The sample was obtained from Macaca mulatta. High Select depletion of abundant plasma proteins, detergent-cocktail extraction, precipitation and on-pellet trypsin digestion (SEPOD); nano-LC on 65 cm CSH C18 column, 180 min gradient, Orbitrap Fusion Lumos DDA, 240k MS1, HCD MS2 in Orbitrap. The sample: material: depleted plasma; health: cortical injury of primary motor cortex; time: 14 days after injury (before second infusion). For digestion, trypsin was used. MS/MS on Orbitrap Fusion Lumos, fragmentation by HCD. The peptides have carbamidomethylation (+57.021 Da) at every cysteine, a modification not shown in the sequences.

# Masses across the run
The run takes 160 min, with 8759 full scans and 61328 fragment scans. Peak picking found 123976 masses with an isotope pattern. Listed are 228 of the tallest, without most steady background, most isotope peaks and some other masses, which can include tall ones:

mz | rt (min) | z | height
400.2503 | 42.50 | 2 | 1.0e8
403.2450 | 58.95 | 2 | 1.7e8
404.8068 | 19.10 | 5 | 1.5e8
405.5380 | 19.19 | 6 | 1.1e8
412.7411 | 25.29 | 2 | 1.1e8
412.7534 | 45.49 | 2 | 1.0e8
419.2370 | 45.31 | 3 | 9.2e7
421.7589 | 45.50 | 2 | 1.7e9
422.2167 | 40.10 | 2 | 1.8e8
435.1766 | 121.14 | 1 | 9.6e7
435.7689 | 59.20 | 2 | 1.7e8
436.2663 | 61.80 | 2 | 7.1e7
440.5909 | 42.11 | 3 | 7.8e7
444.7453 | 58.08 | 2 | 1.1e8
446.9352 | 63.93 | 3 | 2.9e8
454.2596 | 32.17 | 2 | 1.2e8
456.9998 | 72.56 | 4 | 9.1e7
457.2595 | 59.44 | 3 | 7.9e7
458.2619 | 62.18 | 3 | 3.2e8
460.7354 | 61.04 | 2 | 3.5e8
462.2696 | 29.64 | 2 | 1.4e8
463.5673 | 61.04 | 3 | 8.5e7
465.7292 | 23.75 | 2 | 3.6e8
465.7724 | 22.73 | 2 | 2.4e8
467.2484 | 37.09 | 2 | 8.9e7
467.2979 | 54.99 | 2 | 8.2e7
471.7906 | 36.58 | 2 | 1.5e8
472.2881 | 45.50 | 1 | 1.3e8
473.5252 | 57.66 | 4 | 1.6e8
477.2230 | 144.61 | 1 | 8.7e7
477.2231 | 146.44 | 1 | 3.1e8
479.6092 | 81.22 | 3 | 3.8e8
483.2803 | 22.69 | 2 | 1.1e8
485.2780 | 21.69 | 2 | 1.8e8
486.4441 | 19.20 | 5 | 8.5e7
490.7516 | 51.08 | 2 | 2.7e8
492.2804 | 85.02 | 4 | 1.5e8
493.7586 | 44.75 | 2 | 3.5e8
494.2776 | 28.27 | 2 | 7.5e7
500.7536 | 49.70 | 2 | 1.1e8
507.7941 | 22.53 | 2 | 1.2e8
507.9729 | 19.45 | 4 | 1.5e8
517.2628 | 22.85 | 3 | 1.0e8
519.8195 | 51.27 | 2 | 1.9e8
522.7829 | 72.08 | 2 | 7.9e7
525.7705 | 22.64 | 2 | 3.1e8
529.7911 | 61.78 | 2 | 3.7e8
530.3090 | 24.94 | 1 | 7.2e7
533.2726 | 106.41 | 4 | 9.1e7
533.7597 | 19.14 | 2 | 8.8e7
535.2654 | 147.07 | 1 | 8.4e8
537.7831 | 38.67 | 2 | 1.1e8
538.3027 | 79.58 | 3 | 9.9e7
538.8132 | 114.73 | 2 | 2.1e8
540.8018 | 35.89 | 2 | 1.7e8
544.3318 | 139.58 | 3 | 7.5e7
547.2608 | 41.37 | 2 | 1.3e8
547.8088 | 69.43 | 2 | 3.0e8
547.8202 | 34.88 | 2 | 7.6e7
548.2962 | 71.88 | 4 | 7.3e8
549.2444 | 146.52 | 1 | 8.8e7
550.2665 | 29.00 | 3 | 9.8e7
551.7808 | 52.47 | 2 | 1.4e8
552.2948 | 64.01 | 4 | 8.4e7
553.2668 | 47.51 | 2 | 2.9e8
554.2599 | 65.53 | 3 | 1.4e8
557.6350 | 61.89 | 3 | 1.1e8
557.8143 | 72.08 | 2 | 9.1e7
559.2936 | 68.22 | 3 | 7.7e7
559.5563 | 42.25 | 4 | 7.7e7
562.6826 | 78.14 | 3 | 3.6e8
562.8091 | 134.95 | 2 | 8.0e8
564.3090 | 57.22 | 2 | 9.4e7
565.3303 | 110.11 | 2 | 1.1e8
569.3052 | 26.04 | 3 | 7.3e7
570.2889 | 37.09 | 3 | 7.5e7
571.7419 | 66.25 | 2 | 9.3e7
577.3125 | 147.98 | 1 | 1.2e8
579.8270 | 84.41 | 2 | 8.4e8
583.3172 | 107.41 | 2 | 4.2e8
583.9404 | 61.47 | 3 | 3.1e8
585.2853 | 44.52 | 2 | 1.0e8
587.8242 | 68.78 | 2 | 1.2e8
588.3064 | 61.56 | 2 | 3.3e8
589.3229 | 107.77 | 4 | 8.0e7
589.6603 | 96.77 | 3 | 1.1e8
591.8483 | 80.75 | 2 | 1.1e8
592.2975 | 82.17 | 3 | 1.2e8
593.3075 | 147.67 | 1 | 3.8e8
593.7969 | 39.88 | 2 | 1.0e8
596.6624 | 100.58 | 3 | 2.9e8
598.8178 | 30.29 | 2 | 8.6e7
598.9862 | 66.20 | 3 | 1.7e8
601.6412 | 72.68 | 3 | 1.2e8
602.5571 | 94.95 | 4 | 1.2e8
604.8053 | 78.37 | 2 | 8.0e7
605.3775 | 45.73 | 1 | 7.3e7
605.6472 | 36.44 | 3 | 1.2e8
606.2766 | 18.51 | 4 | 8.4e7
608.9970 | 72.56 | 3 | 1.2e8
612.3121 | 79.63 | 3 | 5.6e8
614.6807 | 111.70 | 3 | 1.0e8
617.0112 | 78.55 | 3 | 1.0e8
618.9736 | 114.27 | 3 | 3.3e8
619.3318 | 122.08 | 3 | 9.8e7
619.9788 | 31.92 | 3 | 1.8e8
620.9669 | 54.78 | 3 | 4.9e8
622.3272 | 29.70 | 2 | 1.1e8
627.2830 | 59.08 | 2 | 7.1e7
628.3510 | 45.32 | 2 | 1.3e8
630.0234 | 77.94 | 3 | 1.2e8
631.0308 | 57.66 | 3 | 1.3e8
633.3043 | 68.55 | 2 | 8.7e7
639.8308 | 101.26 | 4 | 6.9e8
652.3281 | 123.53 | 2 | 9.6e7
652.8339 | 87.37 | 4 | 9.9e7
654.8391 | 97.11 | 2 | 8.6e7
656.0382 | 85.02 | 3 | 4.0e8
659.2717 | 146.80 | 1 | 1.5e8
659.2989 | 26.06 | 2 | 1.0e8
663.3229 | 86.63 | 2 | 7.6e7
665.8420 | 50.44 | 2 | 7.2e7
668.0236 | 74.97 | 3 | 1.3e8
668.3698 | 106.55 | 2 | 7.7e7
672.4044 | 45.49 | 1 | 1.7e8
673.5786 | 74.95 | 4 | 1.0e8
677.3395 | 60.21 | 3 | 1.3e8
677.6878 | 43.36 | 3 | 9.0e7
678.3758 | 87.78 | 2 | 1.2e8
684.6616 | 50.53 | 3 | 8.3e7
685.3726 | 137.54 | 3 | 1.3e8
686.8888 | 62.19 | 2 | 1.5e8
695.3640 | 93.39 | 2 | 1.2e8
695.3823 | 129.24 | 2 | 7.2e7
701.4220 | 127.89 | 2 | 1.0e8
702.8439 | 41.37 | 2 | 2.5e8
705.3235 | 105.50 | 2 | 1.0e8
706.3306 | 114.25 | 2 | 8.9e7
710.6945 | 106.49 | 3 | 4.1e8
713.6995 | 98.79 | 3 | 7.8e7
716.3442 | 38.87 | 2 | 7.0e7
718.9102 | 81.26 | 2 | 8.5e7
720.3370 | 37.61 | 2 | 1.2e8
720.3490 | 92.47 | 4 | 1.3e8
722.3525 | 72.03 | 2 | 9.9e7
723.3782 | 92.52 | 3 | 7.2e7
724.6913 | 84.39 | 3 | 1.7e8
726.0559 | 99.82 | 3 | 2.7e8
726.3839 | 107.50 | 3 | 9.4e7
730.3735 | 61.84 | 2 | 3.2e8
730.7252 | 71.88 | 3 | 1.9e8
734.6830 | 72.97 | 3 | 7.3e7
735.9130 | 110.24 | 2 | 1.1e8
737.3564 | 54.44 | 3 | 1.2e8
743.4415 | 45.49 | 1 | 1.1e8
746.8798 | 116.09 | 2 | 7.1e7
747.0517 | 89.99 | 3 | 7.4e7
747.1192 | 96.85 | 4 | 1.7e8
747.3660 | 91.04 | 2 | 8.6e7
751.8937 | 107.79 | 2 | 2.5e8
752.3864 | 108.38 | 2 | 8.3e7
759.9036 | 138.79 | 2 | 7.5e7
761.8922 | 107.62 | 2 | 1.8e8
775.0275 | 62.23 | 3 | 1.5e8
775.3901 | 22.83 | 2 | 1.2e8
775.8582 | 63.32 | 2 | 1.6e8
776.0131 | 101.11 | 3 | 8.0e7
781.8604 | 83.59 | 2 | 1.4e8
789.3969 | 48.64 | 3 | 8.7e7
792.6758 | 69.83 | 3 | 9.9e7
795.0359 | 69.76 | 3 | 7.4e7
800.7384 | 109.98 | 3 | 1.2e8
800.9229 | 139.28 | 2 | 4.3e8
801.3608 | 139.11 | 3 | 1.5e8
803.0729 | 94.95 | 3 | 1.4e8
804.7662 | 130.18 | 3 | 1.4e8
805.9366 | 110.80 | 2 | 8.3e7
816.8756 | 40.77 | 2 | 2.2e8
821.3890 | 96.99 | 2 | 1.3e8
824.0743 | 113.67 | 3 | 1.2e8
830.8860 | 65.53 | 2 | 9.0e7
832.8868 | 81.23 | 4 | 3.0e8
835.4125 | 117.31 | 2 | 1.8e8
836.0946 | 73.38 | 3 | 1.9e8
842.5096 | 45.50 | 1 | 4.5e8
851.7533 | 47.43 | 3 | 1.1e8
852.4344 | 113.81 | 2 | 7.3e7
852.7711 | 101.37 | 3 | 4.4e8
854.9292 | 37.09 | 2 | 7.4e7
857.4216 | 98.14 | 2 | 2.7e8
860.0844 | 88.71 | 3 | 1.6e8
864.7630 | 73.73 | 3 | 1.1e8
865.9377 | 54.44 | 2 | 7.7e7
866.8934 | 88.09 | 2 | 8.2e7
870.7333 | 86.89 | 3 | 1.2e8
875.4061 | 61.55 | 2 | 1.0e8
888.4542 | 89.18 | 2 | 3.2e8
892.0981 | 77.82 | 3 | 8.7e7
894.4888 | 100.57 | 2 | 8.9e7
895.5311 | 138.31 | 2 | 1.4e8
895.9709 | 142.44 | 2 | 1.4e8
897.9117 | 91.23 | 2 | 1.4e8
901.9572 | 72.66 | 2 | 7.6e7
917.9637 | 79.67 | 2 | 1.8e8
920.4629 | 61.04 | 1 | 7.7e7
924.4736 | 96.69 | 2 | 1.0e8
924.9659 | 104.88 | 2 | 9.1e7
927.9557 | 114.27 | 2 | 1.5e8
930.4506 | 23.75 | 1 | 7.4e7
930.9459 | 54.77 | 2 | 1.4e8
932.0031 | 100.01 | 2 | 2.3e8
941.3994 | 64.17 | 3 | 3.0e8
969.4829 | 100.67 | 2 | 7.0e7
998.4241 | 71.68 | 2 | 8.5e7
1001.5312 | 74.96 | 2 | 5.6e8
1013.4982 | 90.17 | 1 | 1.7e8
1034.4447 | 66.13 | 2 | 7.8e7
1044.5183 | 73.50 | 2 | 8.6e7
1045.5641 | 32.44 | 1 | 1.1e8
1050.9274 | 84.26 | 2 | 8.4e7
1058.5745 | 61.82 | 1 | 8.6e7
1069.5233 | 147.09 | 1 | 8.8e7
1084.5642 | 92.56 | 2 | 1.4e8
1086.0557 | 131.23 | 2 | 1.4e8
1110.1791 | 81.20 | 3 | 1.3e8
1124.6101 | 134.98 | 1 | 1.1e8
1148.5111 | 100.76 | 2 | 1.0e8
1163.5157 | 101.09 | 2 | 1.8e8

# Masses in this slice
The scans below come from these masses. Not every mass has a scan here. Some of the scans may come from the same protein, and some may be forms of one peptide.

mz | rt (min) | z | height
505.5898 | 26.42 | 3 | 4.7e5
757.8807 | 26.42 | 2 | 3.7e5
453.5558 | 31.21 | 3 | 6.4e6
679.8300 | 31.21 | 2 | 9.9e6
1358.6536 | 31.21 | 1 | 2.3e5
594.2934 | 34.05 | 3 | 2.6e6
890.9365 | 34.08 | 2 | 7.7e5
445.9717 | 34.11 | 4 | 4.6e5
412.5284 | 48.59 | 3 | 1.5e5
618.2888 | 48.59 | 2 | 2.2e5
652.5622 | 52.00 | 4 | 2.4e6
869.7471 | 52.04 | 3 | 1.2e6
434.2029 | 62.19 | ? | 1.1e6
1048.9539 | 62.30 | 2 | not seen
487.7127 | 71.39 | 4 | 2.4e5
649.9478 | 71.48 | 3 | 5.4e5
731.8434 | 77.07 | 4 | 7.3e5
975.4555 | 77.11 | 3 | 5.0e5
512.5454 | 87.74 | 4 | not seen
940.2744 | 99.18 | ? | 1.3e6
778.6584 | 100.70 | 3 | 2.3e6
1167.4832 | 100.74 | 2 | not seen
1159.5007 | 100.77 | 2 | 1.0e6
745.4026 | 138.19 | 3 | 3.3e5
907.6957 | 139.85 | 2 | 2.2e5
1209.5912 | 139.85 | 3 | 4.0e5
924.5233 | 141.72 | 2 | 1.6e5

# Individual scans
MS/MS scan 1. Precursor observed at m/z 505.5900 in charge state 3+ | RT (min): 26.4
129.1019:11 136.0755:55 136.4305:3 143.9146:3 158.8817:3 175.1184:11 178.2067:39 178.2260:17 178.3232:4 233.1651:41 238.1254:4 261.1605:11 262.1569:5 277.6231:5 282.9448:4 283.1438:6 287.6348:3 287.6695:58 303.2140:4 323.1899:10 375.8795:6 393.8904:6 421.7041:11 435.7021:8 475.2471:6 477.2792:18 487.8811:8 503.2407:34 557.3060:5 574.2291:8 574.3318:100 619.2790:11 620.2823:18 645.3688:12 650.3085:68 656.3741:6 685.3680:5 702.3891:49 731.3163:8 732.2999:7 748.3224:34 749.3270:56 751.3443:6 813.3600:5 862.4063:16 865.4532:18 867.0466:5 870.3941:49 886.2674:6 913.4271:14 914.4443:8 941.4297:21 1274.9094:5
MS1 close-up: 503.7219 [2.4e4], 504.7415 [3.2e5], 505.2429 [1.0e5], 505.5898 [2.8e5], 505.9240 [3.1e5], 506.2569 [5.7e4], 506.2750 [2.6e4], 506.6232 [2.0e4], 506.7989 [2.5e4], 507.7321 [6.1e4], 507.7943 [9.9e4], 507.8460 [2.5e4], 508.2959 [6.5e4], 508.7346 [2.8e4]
Ions assigned:
ion	m/z
y1	175.1184
y4	477.2792
y5	574.3318
y5(2+)	287.6695
y6	645.3688
y6(2+)	323.1899
y7	702.3891
y8	865.4532
b4	503.2407
b5	650.3085
b7	870.3941
b7(2+)	435.7021
b8	941.4297
y5-NH3	557.3060
y7-NH3	685.3680
a4	475.2471
immonium Y	136.0755
Call: RCSVFYGAPSKSR
Confidence in the match: confident
Source protein: Complement C4-B preproprotein (C4B, H9YW54)

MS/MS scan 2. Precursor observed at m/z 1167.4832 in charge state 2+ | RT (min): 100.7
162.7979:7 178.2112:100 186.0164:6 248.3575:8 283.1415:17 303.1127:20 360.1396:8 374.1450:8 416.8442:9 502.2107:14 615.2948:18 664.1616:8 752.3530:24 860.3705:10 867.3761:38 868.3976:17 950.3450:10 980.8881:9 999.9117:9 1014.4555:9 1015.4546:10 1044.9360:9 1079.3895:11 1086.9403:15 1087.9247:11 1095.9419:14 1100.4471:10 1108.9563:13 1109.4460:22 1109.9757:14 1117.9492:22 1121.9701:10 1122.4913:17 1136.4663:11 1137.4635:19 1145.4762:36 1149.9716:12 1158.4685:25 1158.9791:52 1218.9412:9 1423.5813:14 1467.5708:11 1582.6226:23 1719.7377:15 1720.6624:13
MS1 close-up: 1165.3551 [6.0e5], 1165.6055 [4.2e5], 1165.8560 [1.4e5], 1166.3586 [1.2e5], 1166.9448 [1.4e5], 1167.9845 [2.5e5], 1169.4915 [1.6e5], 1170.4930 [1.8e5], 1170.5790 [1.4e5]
Ions assigned:
ion	m/z
y9	1079.3895
y12	1467.5708
y13	1582.6226
b3	303.1127
b4	374.1450
b5	502.2107
b6	615.2948
b7	752.3530
b8	867.3761
b9	1014.4555
b19(2+)	1108.9563
y18-NH3(2+)	1087.9247
b19-NH3(2+)	1100.4471
parent-H2O(2+)	1158.4685
parent-NH3(2+)	1158.9791
b9+i	1015.4546
Call: AACAQLHDFLQEYGTQGCQV with a calcium ion in place of two protons (+37.947 Da); the site is not settled
Confidence in the match: possible
Source protein: Complement C4-B preproprotein (C4B, H9YW54), if the peptide is right

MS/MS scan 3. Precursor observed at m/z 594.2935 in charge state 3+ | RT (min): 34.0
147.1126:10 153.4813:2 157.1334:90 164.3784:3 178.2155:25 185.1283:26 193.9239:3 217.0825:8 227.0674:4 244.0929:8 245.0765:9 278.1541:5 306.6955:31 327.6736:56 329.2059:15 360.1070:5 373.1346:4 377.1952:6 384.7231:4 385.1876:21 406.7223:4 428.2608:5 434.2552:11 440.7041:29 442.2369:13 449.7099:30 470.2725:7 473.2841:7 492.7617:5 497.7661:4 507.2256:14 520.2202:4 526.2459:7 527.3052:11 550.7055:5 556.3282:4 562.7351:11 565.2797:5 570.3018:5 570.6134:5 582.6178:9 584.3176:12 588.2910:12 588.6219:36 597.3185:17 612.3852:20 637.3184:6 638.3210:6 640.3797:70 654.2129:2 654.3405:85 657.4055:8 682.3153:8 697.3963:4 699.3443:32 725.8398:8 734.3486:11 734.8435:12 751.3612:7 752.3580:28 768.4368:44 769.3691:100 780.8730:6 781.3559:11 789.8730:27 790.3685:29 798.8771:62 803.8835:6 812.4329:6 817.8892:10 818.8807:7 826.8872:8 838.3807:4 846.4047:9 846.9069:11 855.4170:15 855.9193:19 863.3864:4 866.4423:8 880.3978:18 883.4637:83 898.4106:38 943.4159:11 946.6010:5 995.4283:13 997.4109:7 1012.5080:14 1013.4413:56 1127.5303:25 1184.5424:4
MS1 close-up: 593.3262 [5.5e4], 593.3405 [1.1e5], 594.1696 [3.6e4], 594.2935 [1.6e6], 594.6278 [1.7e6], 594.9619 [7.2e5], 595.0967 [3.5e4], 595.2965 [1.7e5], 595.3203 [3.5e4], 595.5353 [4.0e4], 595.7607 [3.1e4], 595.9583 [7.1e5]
Ions assigned:
ion	m/z
y1	147.1126
y2	278.1541
y3	434.2552
y4	597.3185
y5	654.3405
y5(2+)	327.6736
y6	769.3691
y6(2+)	385.1876
y7	898.4106
y7(2+)	449.7099
y8	1013.4413
y8(2+)	507.2256
y12(2+)	734.3486
y13(2+)	798.8771
y14(2+)	855.4170
y14(3+)	570.6134
b2	185.1283
b4	470.2725
b6	640.3797
b7	768.4368
b7(2+)	384.7231
b8	883.4637
b8(2+)	442.2369
b9	1012.5080
b10	1127.5303
b13(2+)	752.3580
b14(2+)	817.8892
y5-NH3	637.3184
y6-H2O	751.3612
y7-H2O	880.3978
y7-H2O(2+)	440.7041
y8-H2O	995.4283
y9-NH3(2+)	562.7351
y12-NH3(2+)	725.8398
y13-H2O(2+)	789.8730
y13-NH3(2+)	790.3685
y14-NH3(2+)	846.9069
b8-NH3	866.4423
a2	157.1334
a6	612.3852
parent-H2O(3+)	588.2910
parent-NH3(3+)	588.6219
internal DE-CO	217.0825
internal DE-H2O	227.0674
internal QD	244.0929
internal DE	245.0765
internal DED	360.1070
internal QDE	373.1346
internal GYR	377.1952
y12(2+)+i	734.8435
y14(2+)+i	855.9193
Call: ALERGLQDEDGYRMK
Confidence in the match: confident
Source protein: Complement C4-B preproprotein (C4B, H9YW54)

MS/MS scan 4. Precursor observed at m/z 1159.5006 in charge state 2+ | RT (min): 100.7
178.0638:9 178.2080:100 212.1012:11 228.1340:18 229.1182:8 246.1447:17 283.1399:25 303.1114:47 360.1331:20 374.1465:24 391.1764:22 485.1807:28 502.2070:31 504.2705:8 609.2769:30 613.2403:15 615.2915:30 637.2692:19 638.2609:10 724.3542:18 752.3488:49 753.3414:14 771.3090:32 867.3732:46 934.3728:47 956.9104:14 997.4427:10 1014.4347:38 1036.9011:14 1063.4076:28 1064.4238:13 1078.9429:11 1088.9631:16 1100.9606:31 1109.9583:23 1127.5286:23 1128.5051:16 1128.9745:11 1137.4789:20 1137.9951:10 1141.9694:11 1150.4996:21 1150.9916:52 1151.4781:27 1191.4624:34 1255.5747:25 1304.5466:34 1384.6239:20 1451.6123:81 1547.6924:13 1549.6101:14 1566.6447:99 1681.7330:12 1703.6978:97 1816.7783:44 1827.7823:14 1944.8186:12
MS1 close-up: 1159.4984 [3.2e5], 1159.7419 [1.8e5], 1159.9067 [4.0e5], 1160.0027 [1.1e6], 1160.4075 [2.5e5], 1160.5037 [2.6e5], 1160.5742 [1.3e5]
Ions assigned: -
Call: unassigned

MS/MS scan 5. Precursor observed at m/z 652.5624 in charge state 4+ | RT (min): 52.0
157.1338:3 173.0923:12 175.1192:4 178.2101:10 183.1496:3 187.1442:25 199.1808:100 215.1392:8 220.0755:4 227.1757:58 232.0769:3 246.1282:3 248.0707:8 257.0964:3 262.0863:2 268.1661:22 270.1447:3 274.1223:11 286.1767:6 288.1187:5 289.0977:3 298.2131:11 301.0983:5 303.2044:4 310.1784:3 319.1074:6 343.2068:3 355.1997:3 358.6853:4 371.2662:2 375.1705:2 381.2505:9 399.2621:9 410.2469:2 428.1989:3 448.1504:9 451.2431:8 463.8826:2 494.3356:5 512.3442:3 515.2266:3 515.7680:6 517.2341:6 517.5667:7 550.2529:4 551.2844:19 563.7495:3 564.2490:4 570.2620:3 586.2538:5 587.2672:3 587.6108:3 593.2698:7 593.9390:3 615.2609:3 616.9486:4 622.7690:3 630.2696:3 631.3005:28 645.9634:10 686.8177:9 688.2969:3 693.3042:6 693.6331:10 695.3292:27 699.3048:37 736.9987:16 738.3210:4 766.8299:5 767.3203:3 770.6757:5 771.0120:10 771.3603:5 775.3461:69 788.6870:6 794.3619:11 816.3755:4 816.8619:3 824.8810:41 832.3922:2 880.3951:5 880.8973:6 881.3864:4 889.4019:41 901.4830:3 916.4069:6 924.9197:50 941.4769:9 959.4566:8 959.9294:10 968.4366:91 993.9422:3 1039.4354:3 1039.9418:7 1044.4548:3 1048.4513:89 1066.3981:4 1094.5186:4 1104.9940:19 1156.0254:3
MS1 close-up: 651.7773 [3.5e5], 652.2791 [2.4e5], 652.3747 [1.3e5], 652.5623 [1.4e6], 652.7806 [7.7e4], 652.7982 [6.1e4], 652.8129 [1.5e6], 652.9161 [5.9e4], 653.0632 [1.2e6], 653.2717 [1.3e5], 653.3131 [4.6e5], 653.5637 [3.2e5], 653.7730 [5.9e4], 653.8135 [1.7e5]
Ions assigned:
ion	m/z
y1	175.1192
y5(2+)	358.6853
y7	901.4830
y7(2+)	451.2431
y8(2+)	515.7680
y9(2+)	551.2844
y10(2+)	631.3005
y11(2+)	695.3292
y12(2+)	775.3461
y12(3+)	517.2341
y13(2+)	824.8810
y13(3+)	550.2529
y14(2+)	889.4019
y14(3+)	593.2698
y15(2+)	924.9197
y15(3+)	616.9486
y16(2+)	968.4366
y16(3+)	645.9634
y17(2+)	1048.4513
y17(3+)	699.3048
y18(2+)	1104.9940
y18(3+)	736.9987
y19(3+)	770.6757
y20(3+)	794.3619
b2	227.1757
b3	298.2131
b4	399.2621
b5	512.3442
y11-NH3(2+)	686.8177
y12-NH3(2+)	766.8299
y14-H2O(2+)	880.3951
y15-NH3(2+)	916.4069
y16-NH3(2+)	959.9294
y17-NH3(2+)	1039.9418
b4-H2O	381.2505
b5-H2O	494.3356
b9-H2O	941.4769
a2	199.1808
a4	371.2662
internal AT	173.0923
internal TL-CO	187.1442
internal TL	215.1392
internal CS-CO	220.0755
internal CA	232.0769
internal LC-CO	246.1282
internal CS	248.0707
internal LAT-H2O	268.1661
internal LC	274.1223
internal LAT	286.1767
internal SAE	288.1187
internal CQ	289.0977
internal CSA-H2O	301.0983
internal CSA	319.1074
internal TLC	375.1705
internal CSAE	448.1504
y12(3+)+i	517.5667
y19(3+)+i	771.0120
y14-H2O(2+)+i	880.8973
Call: LLATLCSAEVCQCAEGKCPRQR
Confidence in the match: confident
Source protein: Complement C4-B preproprotein (C4B, H9YW54)

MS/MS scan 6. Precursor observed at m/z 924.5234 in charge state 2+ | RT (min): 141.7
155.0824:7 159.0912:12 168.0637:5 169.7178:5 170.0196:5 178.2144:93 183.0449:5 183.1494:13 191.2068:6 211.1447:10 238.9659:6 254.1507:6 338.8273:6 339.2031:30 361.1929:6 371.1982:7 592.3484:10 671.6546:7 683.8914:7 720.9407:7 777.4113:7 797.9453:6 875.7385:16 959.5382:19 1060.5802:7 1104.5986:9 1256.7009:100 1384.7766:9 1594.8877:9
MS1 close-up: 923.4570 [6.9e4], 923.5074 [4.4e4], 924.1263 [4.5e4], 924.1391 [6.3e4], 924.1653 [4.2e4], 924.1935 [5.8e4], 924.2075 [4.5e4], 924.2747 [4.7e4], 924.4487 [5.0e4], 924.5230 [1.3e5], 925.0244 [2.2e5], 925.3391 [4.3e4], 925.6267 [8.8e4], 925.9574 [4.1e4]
Ions assigned:
ion	m/z
y8	959.5382
y9	1060.5802
y11	1256.7009
y12	1384.7766
y14	1594.8877
y14(2+)	797.9453
b2	155.0824
b3	254.1507
b6	592.3484
internal PLQ	339.2031
Call: PGVPLQPVTPLQLFEGR
Confidence in the match: probable
Source protein: Complement C4-B preproprotein (C4B, H9YW54)

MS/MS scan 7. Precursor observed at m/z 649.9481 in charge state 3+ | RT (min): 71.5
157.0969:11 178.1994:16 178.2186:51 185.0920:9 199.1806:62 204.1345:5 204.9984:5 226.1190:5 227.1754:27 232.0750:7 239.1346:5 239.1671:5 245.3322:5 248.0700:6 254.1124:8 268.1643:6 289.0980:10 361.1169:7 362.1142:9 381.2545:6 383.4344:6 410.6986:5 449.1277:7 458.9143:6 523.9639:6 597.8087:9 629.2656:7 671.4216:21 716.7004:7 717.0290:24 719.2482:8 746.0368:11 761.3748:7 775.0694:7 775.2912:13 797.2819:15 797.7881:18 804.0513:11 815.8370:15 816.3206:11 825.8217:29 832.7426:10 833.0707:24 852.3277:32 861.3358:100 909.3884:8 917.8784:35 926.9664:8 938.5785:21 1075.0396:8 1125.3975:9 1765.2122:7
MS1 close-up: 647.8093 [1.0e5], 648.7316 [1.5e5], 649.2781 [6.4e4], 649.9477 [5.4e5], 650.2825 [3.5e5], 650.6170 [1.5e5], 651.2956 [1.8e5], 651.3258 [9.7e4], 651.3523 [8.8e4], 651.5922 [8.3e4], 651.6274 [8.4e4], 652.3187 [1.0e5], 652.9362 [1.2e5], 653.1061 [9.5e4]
Ions assigned:
ion	m/z
y2	204.1345
y7	852.3277
y13(2+)	775.2912
y14(2+)	825.8217
y15(2+)	861.3358
y16(2+)	917.8784
b2	227.1754
b4-H2O	381.2545
a2	199.1806
internal CA	232.0750
internal CS	248.0700
internal CQ	289.0980
internal CAE	361.1169
internal CQC	449.1277
Call: LLATLCSAEVCQCAEGK + a calcium ion in place of two protons (+37.947 Da) (site open)
Confidence in the match: possible
Source protein: Complement C4-B preproprotein (C4B, H9YW54), if the peptide is right

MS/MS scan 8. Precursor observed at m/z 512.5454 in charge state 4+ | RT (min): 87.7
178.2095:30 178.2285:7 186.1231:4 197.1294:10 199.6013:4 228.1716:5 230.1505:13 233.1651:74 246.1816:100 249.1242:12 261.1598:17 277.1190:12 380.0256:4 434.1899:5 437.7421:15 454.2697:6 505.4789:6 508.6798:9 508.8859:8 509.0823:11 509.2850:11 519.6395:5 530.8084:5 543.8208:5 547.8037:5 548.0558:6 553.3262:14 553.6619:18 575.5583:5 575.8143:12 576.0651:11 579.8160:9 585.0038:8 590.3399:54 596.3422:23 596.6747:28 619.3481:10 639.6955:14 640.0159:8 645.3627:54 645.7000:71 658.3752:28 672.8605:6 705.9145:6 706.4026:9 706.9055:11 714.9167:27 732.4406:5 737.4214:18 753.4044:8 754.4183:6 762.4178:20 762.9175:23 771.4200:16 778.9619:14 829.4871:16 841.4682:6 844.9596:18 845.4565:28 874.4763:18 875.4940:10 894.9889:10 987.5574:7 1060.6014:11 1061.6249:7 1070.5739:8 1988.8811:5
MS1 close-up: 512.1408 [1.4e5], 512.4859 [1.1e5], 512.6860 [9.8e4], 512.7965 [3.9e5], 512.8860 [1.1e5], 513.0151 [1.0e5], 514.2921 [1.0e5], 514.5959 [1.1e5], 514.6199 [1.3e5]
Ions assigned:
ion	m/z
y2	246.1816
y6	737.4214
y7	874.4763
y7(2+)	437.7421
y8	987.5574
y9(2+)	543.8208
y11(2+)	658.3752
y12(2+)	714.9167
y13(2+)	778.9619
y13(3+)	519.6395
y14(2+)	829.4871
y14(3+)	553.3262
y15(3+)	596.3422
y16(3+)	645.3627
b2	261.1598
b5	619.3481
b6	732.4406
b9	1060.6014
b9(2+)	530.8084
y2-H2O	228.1716
y12-H2O(2+)	705.9145
y12-NH3(2+)	706.4026
b13-NH3(2+)	771.4200
a2	233.1651
internal TK	230.1505
internal FT	249.1242
internal FE	277.1190
y14(3+)+i	553.6619
y15(3+)+i	596.6747
y16(3+)+i	645.7000
y12-NH3(2+)+i	706.9055
Call: LFETKITQVLHFTKDVK
Confidence in the match: confident
Source protein: Complement C4-B preproprotein (C4B, H9YW54)

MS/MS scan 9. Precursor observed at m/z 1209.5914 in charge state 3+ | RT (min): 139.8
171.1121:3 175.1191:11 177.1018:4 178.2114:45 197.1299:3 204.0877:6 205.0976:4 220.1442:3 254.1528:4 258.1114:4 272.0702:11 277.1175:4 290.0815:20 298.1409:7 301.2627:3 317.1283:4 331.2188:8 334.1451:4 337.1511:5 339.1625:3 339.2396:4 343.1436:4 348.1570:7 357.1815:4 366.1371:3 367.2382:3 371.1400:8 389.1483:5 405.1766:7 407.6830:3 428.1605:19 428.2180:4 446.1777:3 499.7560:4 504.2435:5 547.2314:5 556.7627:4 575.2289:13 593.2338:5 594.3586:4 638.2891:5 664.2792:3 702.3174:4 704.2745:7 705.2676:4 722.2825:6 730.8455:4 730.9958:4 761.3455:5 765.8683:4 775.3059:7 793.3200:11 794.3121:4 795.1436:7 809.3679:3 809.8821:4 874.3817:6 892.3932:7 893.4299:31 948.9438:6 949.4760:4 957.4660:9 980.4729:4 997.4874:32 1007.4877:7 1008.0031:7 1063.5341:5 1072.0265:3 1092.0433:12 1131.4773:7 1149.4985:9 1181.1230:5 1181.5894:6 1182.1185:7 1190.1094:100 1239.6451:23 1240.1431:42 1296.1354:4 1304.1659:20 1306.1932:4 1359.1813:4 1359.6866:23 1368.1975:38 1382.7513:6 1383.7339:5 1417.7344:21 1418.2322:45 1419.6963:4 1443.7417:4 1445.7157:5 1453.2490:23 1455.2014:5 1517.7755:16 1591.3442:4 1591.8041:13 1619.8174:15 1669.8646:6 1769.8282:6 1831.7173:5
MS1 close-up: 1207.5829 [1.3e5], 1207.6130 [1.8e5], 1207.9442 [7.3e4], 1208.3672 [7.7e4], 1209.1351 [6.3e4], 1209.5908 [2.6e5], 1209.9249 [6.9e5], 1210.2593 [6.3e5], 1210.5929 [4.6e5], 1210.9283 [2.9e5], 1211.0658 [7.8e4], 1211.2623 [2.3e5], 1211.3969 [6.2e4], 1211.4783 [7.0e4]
Ions assigned:
ion	m/z
y1	175.1191
y2	331.2188
y7	997.4874
y8(2+)	556.7627
y9(2+)	638.2891
y12(2+)	765.8683
y15(2+)	893.4299
y16(2+)	957.4660
y18(2+)	1063.5341
y19(2+)	1092.0433
y21(2+)	1190.1094
y22(2+)	1239.6451
y23(2+)	1304.1659
y24(2+)	1368.1975
y25(2+)	1417.7344
y26(2+)	1453.2490
y27(2+)	1517.7755
y29(2+)	1619.8174
b2	290.0815
b3	389.1483
b4	446.1777
b5	593.2338
b6	722.2825
b7	793.3200
b8	892.3932
b10	1149.4985
y7-NH3	980.4729
y16-NH3(2+)	948.9438
y21-H2O(2+)	1181.1230
y21-NH3(2+)	1181.5894
y24-H2O(2+)	1359.1813
y24-NH3(2+)	1359.6866
b2-H2O	272.0702
b3-H2O	371.1400
b4-H2O	428.1605
b5-H2O	575.2289
b6-H2O	704.2745
b7-H2O	775.3059
b8-H2O	874.3817
b10-H2O	1131.4773
internal AV	171.1121
internal GF-CO	177.1018
internal VP	197.1299
internal GF	205.0976
internal PVG	254.1528
internal QE	258.1114
internal FE	277.1175
internal CVG	317.1283
internal FEA	348.1570
internal GFEA	405.1766
internal EAVQ	428.2180
internal PVGLVQ	594.3586
y22(2+)+i	1240.1431
y25(2+)+i	1418.2322
Call: ECVGFEAVQEVPVGLVQPASAALYDYYNPERR
Confidence in the match: confident
Source protein: Complement C4-B preproprotein (C4B, H9YW54)

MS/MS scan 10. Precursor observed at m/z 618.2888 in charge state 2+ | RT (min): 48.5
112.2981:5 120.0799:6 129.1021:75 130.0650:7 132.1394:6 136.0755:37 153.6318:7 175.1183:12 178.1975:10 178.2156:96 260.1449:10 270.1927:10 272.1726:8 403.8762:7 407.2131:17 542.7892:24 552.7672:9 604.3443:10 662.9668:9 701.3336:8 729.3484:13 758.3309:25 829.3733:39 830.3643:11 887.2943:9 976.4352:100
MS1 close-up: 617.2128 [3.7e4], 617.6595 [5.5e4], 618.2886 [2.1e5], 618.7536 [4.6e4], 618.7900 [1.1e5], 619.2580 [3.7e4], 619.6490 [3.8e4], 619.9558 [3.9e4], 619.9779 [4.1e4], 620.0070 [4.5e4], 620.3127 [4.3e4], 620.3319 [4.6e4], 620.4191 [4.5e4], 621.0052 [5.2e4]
Ions assigned:
ion	m/z
y1	175.1183
y2	272.1726
y5	758.3309
y6	829.3733
y7	976.4352
y8(2+)	552.7672
b2	260.1449
b3	407.2131
immonium F	120.0799
immonium Y	136.0755
Call: MKFACYYPR
Confidence in the match: confident
Source protein: Complement C4-B preproprotein (C4B, H9YW54)

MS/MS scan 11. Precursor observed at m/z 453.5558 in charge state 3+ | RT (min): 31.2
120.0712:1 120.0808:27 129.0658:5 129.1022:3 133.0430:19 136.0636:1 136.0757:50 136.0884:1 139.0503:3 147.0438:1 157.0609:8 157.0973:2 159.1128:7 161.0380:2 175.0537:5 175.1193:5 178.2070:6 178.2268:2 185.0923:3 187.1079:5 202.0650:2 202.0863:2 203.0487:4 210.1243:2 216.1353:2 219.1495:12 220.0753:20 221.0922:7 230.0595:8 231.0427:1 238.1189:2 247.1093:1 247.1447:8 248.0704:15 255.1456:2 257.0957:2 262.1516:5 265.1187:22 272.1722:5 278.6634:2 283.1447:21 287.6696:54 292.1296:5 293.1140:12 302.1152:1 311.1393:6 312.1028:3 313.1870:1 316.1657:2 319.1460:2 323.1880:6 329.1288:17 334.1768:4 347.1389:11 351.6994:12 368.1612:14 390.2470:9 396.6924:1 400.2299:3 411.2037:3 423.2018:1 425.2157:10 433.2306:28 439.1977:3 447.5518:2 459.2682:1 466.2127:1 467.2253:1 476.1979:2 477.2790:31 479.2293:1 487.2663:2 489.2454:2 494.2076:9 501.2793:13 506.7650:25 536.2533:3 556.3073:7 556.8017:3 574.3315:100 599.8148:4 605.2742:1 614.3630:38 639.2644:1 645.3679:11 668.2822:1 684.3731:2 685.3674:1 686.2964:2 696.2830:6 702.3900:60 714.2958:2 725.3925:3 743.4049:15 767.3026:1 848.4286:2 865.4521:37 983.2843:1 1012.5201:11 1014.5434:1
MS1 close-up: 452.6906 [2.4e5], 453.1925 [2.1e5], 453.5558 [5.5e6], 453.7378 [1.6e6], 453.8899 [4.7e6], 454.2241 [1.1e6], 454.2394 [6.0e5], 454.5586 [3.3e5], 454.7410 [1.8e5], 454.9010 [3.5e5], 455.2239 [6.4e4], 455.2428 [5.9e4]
Against scan 1, this peptide measures about 156.10 Da lighter. Shared peaks include scan 1's y1, y4, y5, y5(2+), y6, y6(2+), y7 and y8. Shifted by that mass: scan 1's b4 to 347.1389 (b3 here), b5 to 494.2076 (b4 here), b7 to 714.2958 (b6 here).
Ions assigned:
ion	m/z
y1	175.1193
y2	262.1516
y3	390.2470
y4	477.2790
y5	574.3315
y5(2+)	287.6696
y6	645.3679
y6(2+)	323.1880
y7	702.3900
y7(2+)	351.6994
y8	865.4521
y8(2+)	433.2306
y9	1012.5201
y9(2+)	506.7650
y11(2+)	599.8148
b2	248.0704
b3	347.1389
b4	494.2076
b6	714.2958
y4-H2O	459.2682
y5-H2O(2+)	278.6634
y7-H2O	684.3731
y7-NH3	685.3674
y8-NH3	848.4286
b2-H2O	230.0595
b3-H2O	329.1288
b4-H2O	476.1979
b5-H2O	639.2644
b6-H2O	696.2830
a1	133.0430
a2	220.0753
a3	319.1460
a4	466.2127
a6	686.2964
parent-H2O(3+)	447.5518
internal GA	129.0658
internal PS-CO	157.0973
internal SV-CO	159.1128
internal PS	185.0923
internal SV	187.1079
internal SK	216.1353
internal VF-CO	219.1495
internal YG	221.0922
internal VF	247.1447
internal FY-CO	283.1447
internal YGA	292.1296
internal FY	311.1393
internal PSK	313.1870
internal SVF-H2O	316.1657
internal SVF	334.1768
internal FYG	368.1612
internal FYGA	439.1977
immonium F	120.0808
immonium Y	136.0757
Call: CSVFYGAPSKSR
Confidence in the match: confident
Source protein: Complement C4-B preproprotein (C4B, H9YW54)

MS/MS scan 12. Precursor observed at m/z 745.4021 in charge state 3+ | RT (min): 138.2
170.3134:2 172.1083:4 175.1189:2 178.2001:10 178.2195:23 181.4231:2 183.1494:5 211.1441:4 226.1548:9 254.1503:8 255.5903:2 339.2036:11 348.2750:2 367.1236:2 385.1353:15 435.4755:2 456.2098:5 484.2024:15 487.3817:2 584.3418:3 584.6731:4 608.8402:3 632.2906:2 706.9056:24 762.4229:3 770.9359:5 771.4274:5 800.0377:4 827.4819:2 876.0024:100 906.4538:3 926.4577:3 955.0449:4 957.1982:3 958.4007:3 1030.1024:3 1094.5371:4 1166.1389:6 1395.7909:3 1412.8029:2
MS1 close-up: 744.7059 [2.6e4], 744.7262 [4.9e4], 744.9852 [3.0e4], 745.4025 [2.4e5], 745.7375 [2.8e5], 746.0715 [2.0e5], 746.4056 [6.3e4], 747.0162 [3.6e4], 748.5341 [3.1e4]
Ions assigned:
ion	m/z
y1	175.1189
y10(2+)	608.8402
y12	1412.8029
y12(2+)	706.9056
y13(2+)	770.9359
y14(2+)	827.4819
y15(2+)	876.0024
b4	385.1353
b5	484.2024
y13-NH3(2+)	762.4229
b4-H2O	367.1236
a5	456.2098
internal PL-CO	183.1494
internal PL	211.1441
internal PGV	254.1503
internal PLQ	339.2036
Call: DDPGVPLQPVTPLQLFEGRR
Confidence in the match: probable
Source protein: Complement C4-B preproprotein (C4B, H9YW54)

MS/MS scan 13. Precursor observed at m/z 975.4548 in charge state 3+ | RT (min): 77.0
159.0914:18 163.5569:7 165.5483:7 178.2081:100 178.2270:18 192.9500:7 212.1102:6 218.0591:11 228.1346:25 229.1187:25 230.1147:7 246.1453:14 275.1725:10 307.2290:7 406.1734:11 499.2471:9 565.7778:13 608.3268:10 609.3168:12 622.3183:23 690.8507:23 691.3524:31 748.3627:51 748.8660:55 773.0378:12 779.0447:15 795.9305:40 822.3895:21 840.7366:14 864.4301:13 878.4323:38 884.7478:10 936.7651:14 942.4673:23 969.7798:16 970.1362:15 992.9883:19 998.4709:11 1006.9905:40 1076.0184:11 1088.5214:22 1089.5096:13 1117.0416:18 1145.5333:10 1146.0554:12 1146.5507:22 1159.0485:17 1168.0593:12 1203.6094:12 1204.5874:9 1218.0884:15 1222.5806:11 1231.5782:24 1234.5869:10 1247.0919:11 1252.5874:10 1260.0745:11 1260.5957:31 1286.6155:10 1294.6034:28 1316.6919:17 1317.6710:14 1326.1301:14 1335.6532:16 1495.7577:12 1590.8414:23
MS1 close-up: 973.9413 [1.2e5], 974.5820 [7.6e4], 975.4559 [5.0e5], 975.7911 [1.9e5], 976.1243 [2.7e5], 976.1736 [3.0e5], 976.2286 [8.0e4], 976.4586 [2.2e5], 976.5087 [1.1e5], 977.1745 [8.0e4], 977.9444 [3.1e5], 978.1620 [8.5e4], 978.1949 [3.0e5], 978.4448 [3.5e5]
Ions assigned:
ion	m/z
y2	246.1453
y3	406.1734
b10(2+)	565.7778
b11(2+)	622.3183
b12(2+)	690.8507
b13(2+)	748.3627
b15(2+)	878.4323
b16(2+)	942.4673
b17(2+)	1006.9905
b18(2+)	1088.5214
b19(2+)	1117.0416
b21(2+)	1231.5782
y2-H2O	228.1346
y2-NH3	229.1187
b17-NH3(2+)	998.4709
b20-NH3(2+)	1159.0485
b21-H2O(2+)	1222.5806
parent-NH3(3+)	969.7798
b12(2+)+i	691.3524
b13(2+)+i	748.8660
Call: STRQRAACAQLHDFLQEYGTQGCQV
Confidence in the match: confident
Source protein: Complement C4-B preproprotein (C4B, H9YW54)

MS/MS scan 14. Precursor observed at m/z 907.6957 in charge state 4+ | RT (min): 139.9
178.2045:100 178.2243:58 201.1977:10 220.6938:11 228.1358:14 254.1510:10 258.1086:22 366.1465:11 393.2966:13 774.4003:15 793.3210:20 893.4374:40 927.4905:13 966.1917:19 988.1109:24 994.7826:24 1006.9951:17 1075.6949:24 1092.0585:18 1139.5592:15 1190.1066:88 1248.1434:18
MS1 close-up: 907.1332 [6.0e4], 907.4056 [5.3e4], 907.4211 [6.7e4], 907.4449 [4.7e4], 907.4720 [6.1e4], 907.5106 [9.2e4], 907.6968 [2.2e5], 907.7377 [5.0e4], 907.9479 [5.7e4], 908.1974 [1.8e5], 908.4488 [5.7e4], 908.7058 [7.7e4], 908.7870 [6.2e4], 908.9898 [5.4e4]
Ions assigned:
ion	m/z
y15(2+)	893.4374
y17(2+)	1006.9951
y19(2+)	1092.0585
y21(2+)	1190.1066
b7	793.3210
internal PVG	254.1510
Call: ECVGFEAVQEVPVGLVQPASAALYDYYNPERR isolated at M+1
Confidence in the match: possible
Source protein: Complement C4-B preproprotein (C4B, H9YW54), if the peptide is right

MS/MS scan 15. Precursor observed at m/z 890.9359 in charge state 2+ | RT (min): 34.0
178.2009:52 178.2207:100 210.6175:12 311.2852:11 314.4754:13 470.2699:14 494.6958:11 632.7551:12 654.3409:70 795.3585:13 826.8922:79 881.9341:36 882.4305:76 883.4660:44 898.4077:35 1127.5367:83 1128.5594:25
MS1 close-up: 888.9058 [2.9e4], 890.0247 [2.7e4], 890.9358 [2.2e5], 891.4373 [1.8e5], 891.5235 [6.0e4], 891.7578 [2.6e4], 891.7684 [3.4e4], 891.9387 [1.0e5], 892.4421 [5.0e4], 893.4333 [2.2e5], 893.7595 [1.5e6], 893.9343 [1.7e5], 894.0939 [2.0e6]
Same neutral mass as scan 3, at another charge and at about the same time. The peaks in common include that scan's b4, b8, b10, y5 and y7.
Ions assigned:
ion	m/z
y5	654.3409
y7	898.4077
b4	470.2699
b8	883.4660
b10	1127.5367
parent-H2O(2+)	881.9341
parent-NH3(2+)	882.4305
Call: ALERGLQDEDGYRMK
Confidence in the match: possible
Source protein: Complement C4-B preproprotein (C4B, H9YW54), if the peptide is right

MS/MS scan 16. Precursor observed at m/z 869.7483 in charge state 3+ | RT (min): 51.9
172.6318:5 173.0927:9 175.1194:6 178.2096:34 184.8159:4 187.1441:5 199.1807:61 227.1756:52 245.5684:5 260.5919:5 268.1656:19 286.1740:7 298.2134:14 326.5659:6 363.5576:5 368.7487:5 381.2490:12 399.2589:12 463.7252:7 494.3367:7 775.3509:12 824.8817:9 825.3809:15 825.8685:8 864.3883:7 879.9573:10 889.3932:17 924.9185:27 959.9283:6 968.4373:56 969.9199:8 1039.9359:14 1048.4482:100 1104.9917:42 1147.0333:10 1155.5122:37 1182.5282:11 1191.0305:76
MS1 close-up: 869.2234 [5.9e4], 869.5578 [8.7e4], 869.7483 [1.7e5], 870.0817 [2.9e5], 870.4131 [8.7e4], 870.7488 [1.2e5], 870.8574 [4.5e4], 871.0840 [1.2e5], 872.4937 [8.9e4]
The same neutral mass as scan 5, in a different charge state and at about the same time. Recurring here: scan 5's y1, y12(2+), y13(2+), y14(2+), y15(2+), y16(2+), y17(2+) and y18(2+).
Ions assigned:
ion	m/z
y1	175.1194
y12(2+)	775.3509
y13(2+)	824.8817
y14(2+)	889.3932
y15(2+)	924.9185
y16(2+)	968.4373
y17(2+)	1048.4482
y18(2+)	1104.9917
y19(2+)	1155.5122
y20(2+)	1191.0305
b2	227.1756
b3	298.2134
b4	399.2589
y16-NH3(2+)	959.9283
y17-NH3(2+)	1039.9359
y20-NH3(2+)	1182.5282
b4-H2O	381.2490
b5-H2O	494.3367
a2	199.1807
internal AT	173.0927
internal LAT-H2O	268.1656
internal LAT	286.1740
y13(2+)+i	825.3809
Call: LLATLCSAEVCQCAEGKCPRQR
Confidence in the match: probable
Source protein: Complement C4-B preproprotein (C4B, H9YW54)

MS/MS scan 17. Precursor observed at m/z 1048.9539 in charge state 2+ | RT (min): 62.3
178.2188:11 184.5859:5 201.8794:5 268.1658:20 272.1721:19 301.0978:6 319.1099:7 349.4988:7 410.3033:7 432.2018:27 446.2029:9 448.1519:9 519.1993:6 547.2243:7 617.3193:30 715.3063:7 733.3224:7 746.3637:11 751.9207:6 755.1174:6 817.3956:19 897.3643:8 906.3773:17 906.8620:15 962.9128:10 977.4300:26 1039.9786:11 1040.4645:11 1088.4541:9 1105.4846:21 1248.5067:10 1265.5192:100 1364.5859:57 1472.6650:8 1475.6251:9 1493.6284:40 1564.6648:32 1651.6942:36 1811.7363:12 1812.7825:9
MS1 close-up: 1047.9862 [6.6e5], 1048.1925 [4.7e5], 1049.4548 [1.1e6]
Ions assigned:
ion	m/z
y2	272.1721
y3	432.2018
y5	617.3193
y6	746.3637
y7	817.3956
y8	977.4300
y9	1105.4846
y10	1265.5192
y11	1364.5859
y12	1493.6284
y13	1564.6648
y14	1651.6942
y15	1811.7363
y15(2+)	906.3773
y16(2+)	962.9128
b4	446.2029
b7	733.3224
y9-NH3	1088.4541
y10-NH3	1248.5067
y12-H2O	1475.6251
y15-H2O(2+)	897.3643
b3-H2O	268.1658
b7-H2O	715.3063
internal CSA-H2O	301.0978
internal CSA	319.1099
internal CSAE	448.1519
Call: ATLCSAEVCQCAEGKCPR
Confidence in the match: confident
Source protein: Complement C4-B preproprotein (C4B, H9YW54)

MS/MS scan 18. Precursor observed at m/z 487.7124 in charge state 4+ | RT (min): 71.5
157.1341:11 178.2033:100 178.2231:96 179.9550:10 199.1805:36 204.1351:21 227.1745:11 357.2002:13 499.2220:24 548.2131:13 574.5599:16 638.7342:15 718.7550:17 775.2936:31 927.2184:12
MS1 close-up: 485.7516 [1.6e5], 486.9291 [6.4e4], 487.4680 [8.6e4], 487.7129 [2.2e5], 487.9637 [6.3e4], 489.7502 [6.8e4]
Ions assigned:
ion	m/z
y2	204.1351
y11(2+)	638.7342
y12(2+)	718.7550
y13(2+)	775.2936
b2	227.1745
a2	199.1805
Call: LLATLCSAEVCQCAEGK and a calcium ion in place of two protons (+37.947 Da), position not fixed by the fragments
Confidence in the match: possible
Source protein: Complement C4-B preproprotein (C4B, H9YW54), if the peptide is right

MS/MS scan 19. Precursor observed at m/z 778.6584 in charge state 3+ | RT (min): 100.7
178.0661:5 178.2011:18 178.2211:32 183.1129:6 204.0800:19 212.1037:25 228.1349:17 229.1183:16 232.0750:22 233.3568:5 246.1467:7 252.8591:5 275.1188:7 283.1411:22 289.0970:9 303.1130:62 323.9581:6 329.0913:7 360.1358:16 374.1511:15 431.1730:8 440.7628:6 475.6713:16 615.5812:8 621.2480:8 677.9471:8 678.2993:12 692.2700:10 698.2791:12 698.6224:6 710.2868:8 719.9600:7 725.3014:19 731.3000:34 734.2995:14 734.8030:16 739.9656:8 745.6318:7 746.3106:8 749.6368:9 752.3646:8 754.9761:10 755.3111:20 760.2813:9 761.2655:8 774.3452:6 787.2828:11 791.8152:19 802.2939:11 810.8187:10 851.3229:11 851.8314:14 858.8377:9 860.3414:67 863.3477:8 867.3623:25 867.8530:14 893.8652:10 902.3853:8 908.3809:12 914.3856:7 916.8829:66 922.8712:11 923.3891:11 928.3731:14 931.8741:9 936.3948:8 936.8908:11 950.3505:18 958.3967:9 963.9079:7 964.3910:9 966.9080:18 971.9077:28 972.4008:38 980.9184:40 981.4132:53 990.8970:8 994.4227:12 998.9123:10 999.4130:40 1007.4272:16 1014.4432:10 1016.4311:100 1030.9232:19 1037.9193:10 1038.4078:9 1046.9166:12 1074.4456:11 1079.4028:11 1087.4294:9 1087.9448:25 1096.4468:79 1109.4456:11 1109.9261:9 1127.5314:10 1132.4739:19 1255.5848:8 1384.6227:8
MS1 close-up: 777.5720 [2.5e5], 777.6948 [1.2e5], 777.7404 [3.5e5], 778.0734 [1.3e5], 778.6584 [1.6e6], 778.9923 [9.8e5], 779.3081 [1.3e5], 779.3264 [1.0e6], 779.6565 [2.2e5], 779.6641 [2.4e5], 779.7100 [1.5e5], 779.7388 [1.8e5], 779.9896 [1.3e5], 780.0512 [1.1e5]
Ions assigned: -
Call: unassigned

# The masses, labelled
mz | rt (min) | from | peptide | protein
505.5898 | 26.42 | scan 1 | RCSVFYGAPSKSR | C4B
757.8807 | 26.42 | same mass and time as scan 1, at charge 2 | RCSVFYGAPSKSR | C4B
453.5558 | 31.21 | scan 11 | CSVFYGAPSKSR | C4B
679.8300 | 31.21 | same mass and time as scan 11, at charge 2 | CSVFYGAPSKSR | C4B
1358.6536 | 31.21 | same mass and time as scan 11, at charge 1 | CSVFYGAPSKSR | C4B
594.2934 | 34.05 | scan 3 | ALERGLQDEDGYRMK | C4B
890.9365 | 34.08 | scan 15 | ALERGLQDEDGYRMK (uncertain) | C4B, if the peptide is right
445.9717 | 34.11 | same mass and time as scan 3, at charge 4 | ALERGLQDEDGYRMK | C4B
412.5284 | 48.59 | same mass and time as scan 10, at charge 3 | MKFACYYPR | C4B
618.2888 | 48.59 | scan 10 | MKFACYYPR | C4B
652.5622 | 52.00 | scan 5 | LLATLCSAEVCQCAEGKCPRQR | C4B
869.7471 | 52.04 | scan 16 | LLATLCSAEVCQCAEGKCPRQR | C4B
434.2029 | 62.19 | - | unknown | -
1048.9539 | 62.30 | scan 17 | ATLCSAEVCQCAEGKCPR | C4B
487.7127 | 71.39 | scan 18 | LLATLCSAEVCQCAEGK and a calcium ion in place of two protons (+37.947 Da), position not fixed by the fragments (only a guess) | C4B, if the peptide is right
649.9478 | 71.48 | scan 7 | LLATLCSAEVCQCAEGK with a calcium ion in place of two protons (+37.947 Da); the site is not settled (only a guess) | C4B, if the peptide is right
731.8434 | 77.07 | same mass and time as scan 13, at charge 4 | STRQRAACAQLHDFLQEYGTQGCQV | C4B
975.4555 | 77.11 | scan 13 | STRQRAACAQLHDFLQEYGTQGCQV | C4B
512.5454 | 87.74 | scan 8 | LFETKITQVLHFTKDVK | C4B
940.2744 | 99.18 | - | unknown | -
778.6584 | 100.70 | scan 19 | unknown | -
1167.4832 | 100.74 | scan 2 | AACAQLHDFLQEYGTQGCQV, carrying a calcium ion in place of two protons (+37.947 Da) at an undetermined site (only a guess) | C4B, if the peptide is right
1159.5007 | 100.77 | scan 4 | unknown | -
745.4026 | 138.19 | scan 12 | DDPGVPLQPVTPLQLFEGRR | C4B
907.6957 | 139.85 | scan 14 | ECVGFEAVQEVPVGLVQPASAALYDYYNPERR isolated at M+1 (uncertain) | C4B, if the peptide is right
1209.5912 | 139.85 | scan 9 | ECVGFEAVQEVPVGLVQPASAALYDYYNPERR | C4B
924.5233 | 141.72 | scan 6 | PGVPLQPVTPLQLFEGR | C4B

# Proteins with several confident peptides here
- Scans 1, 3, 5, 6, 8, 9, 10, 11, 12, 13, 16 and 17: 11 peptides of Complement C4-B preproprotein (C4B, H9YW54). These scans cover residues 1429-1448, 1534-1599, 1601-1622, 1642-1658 and 1720-1744 of its 1744 residues. Scans 2, 7, 14, 15 and 18 may belong here too.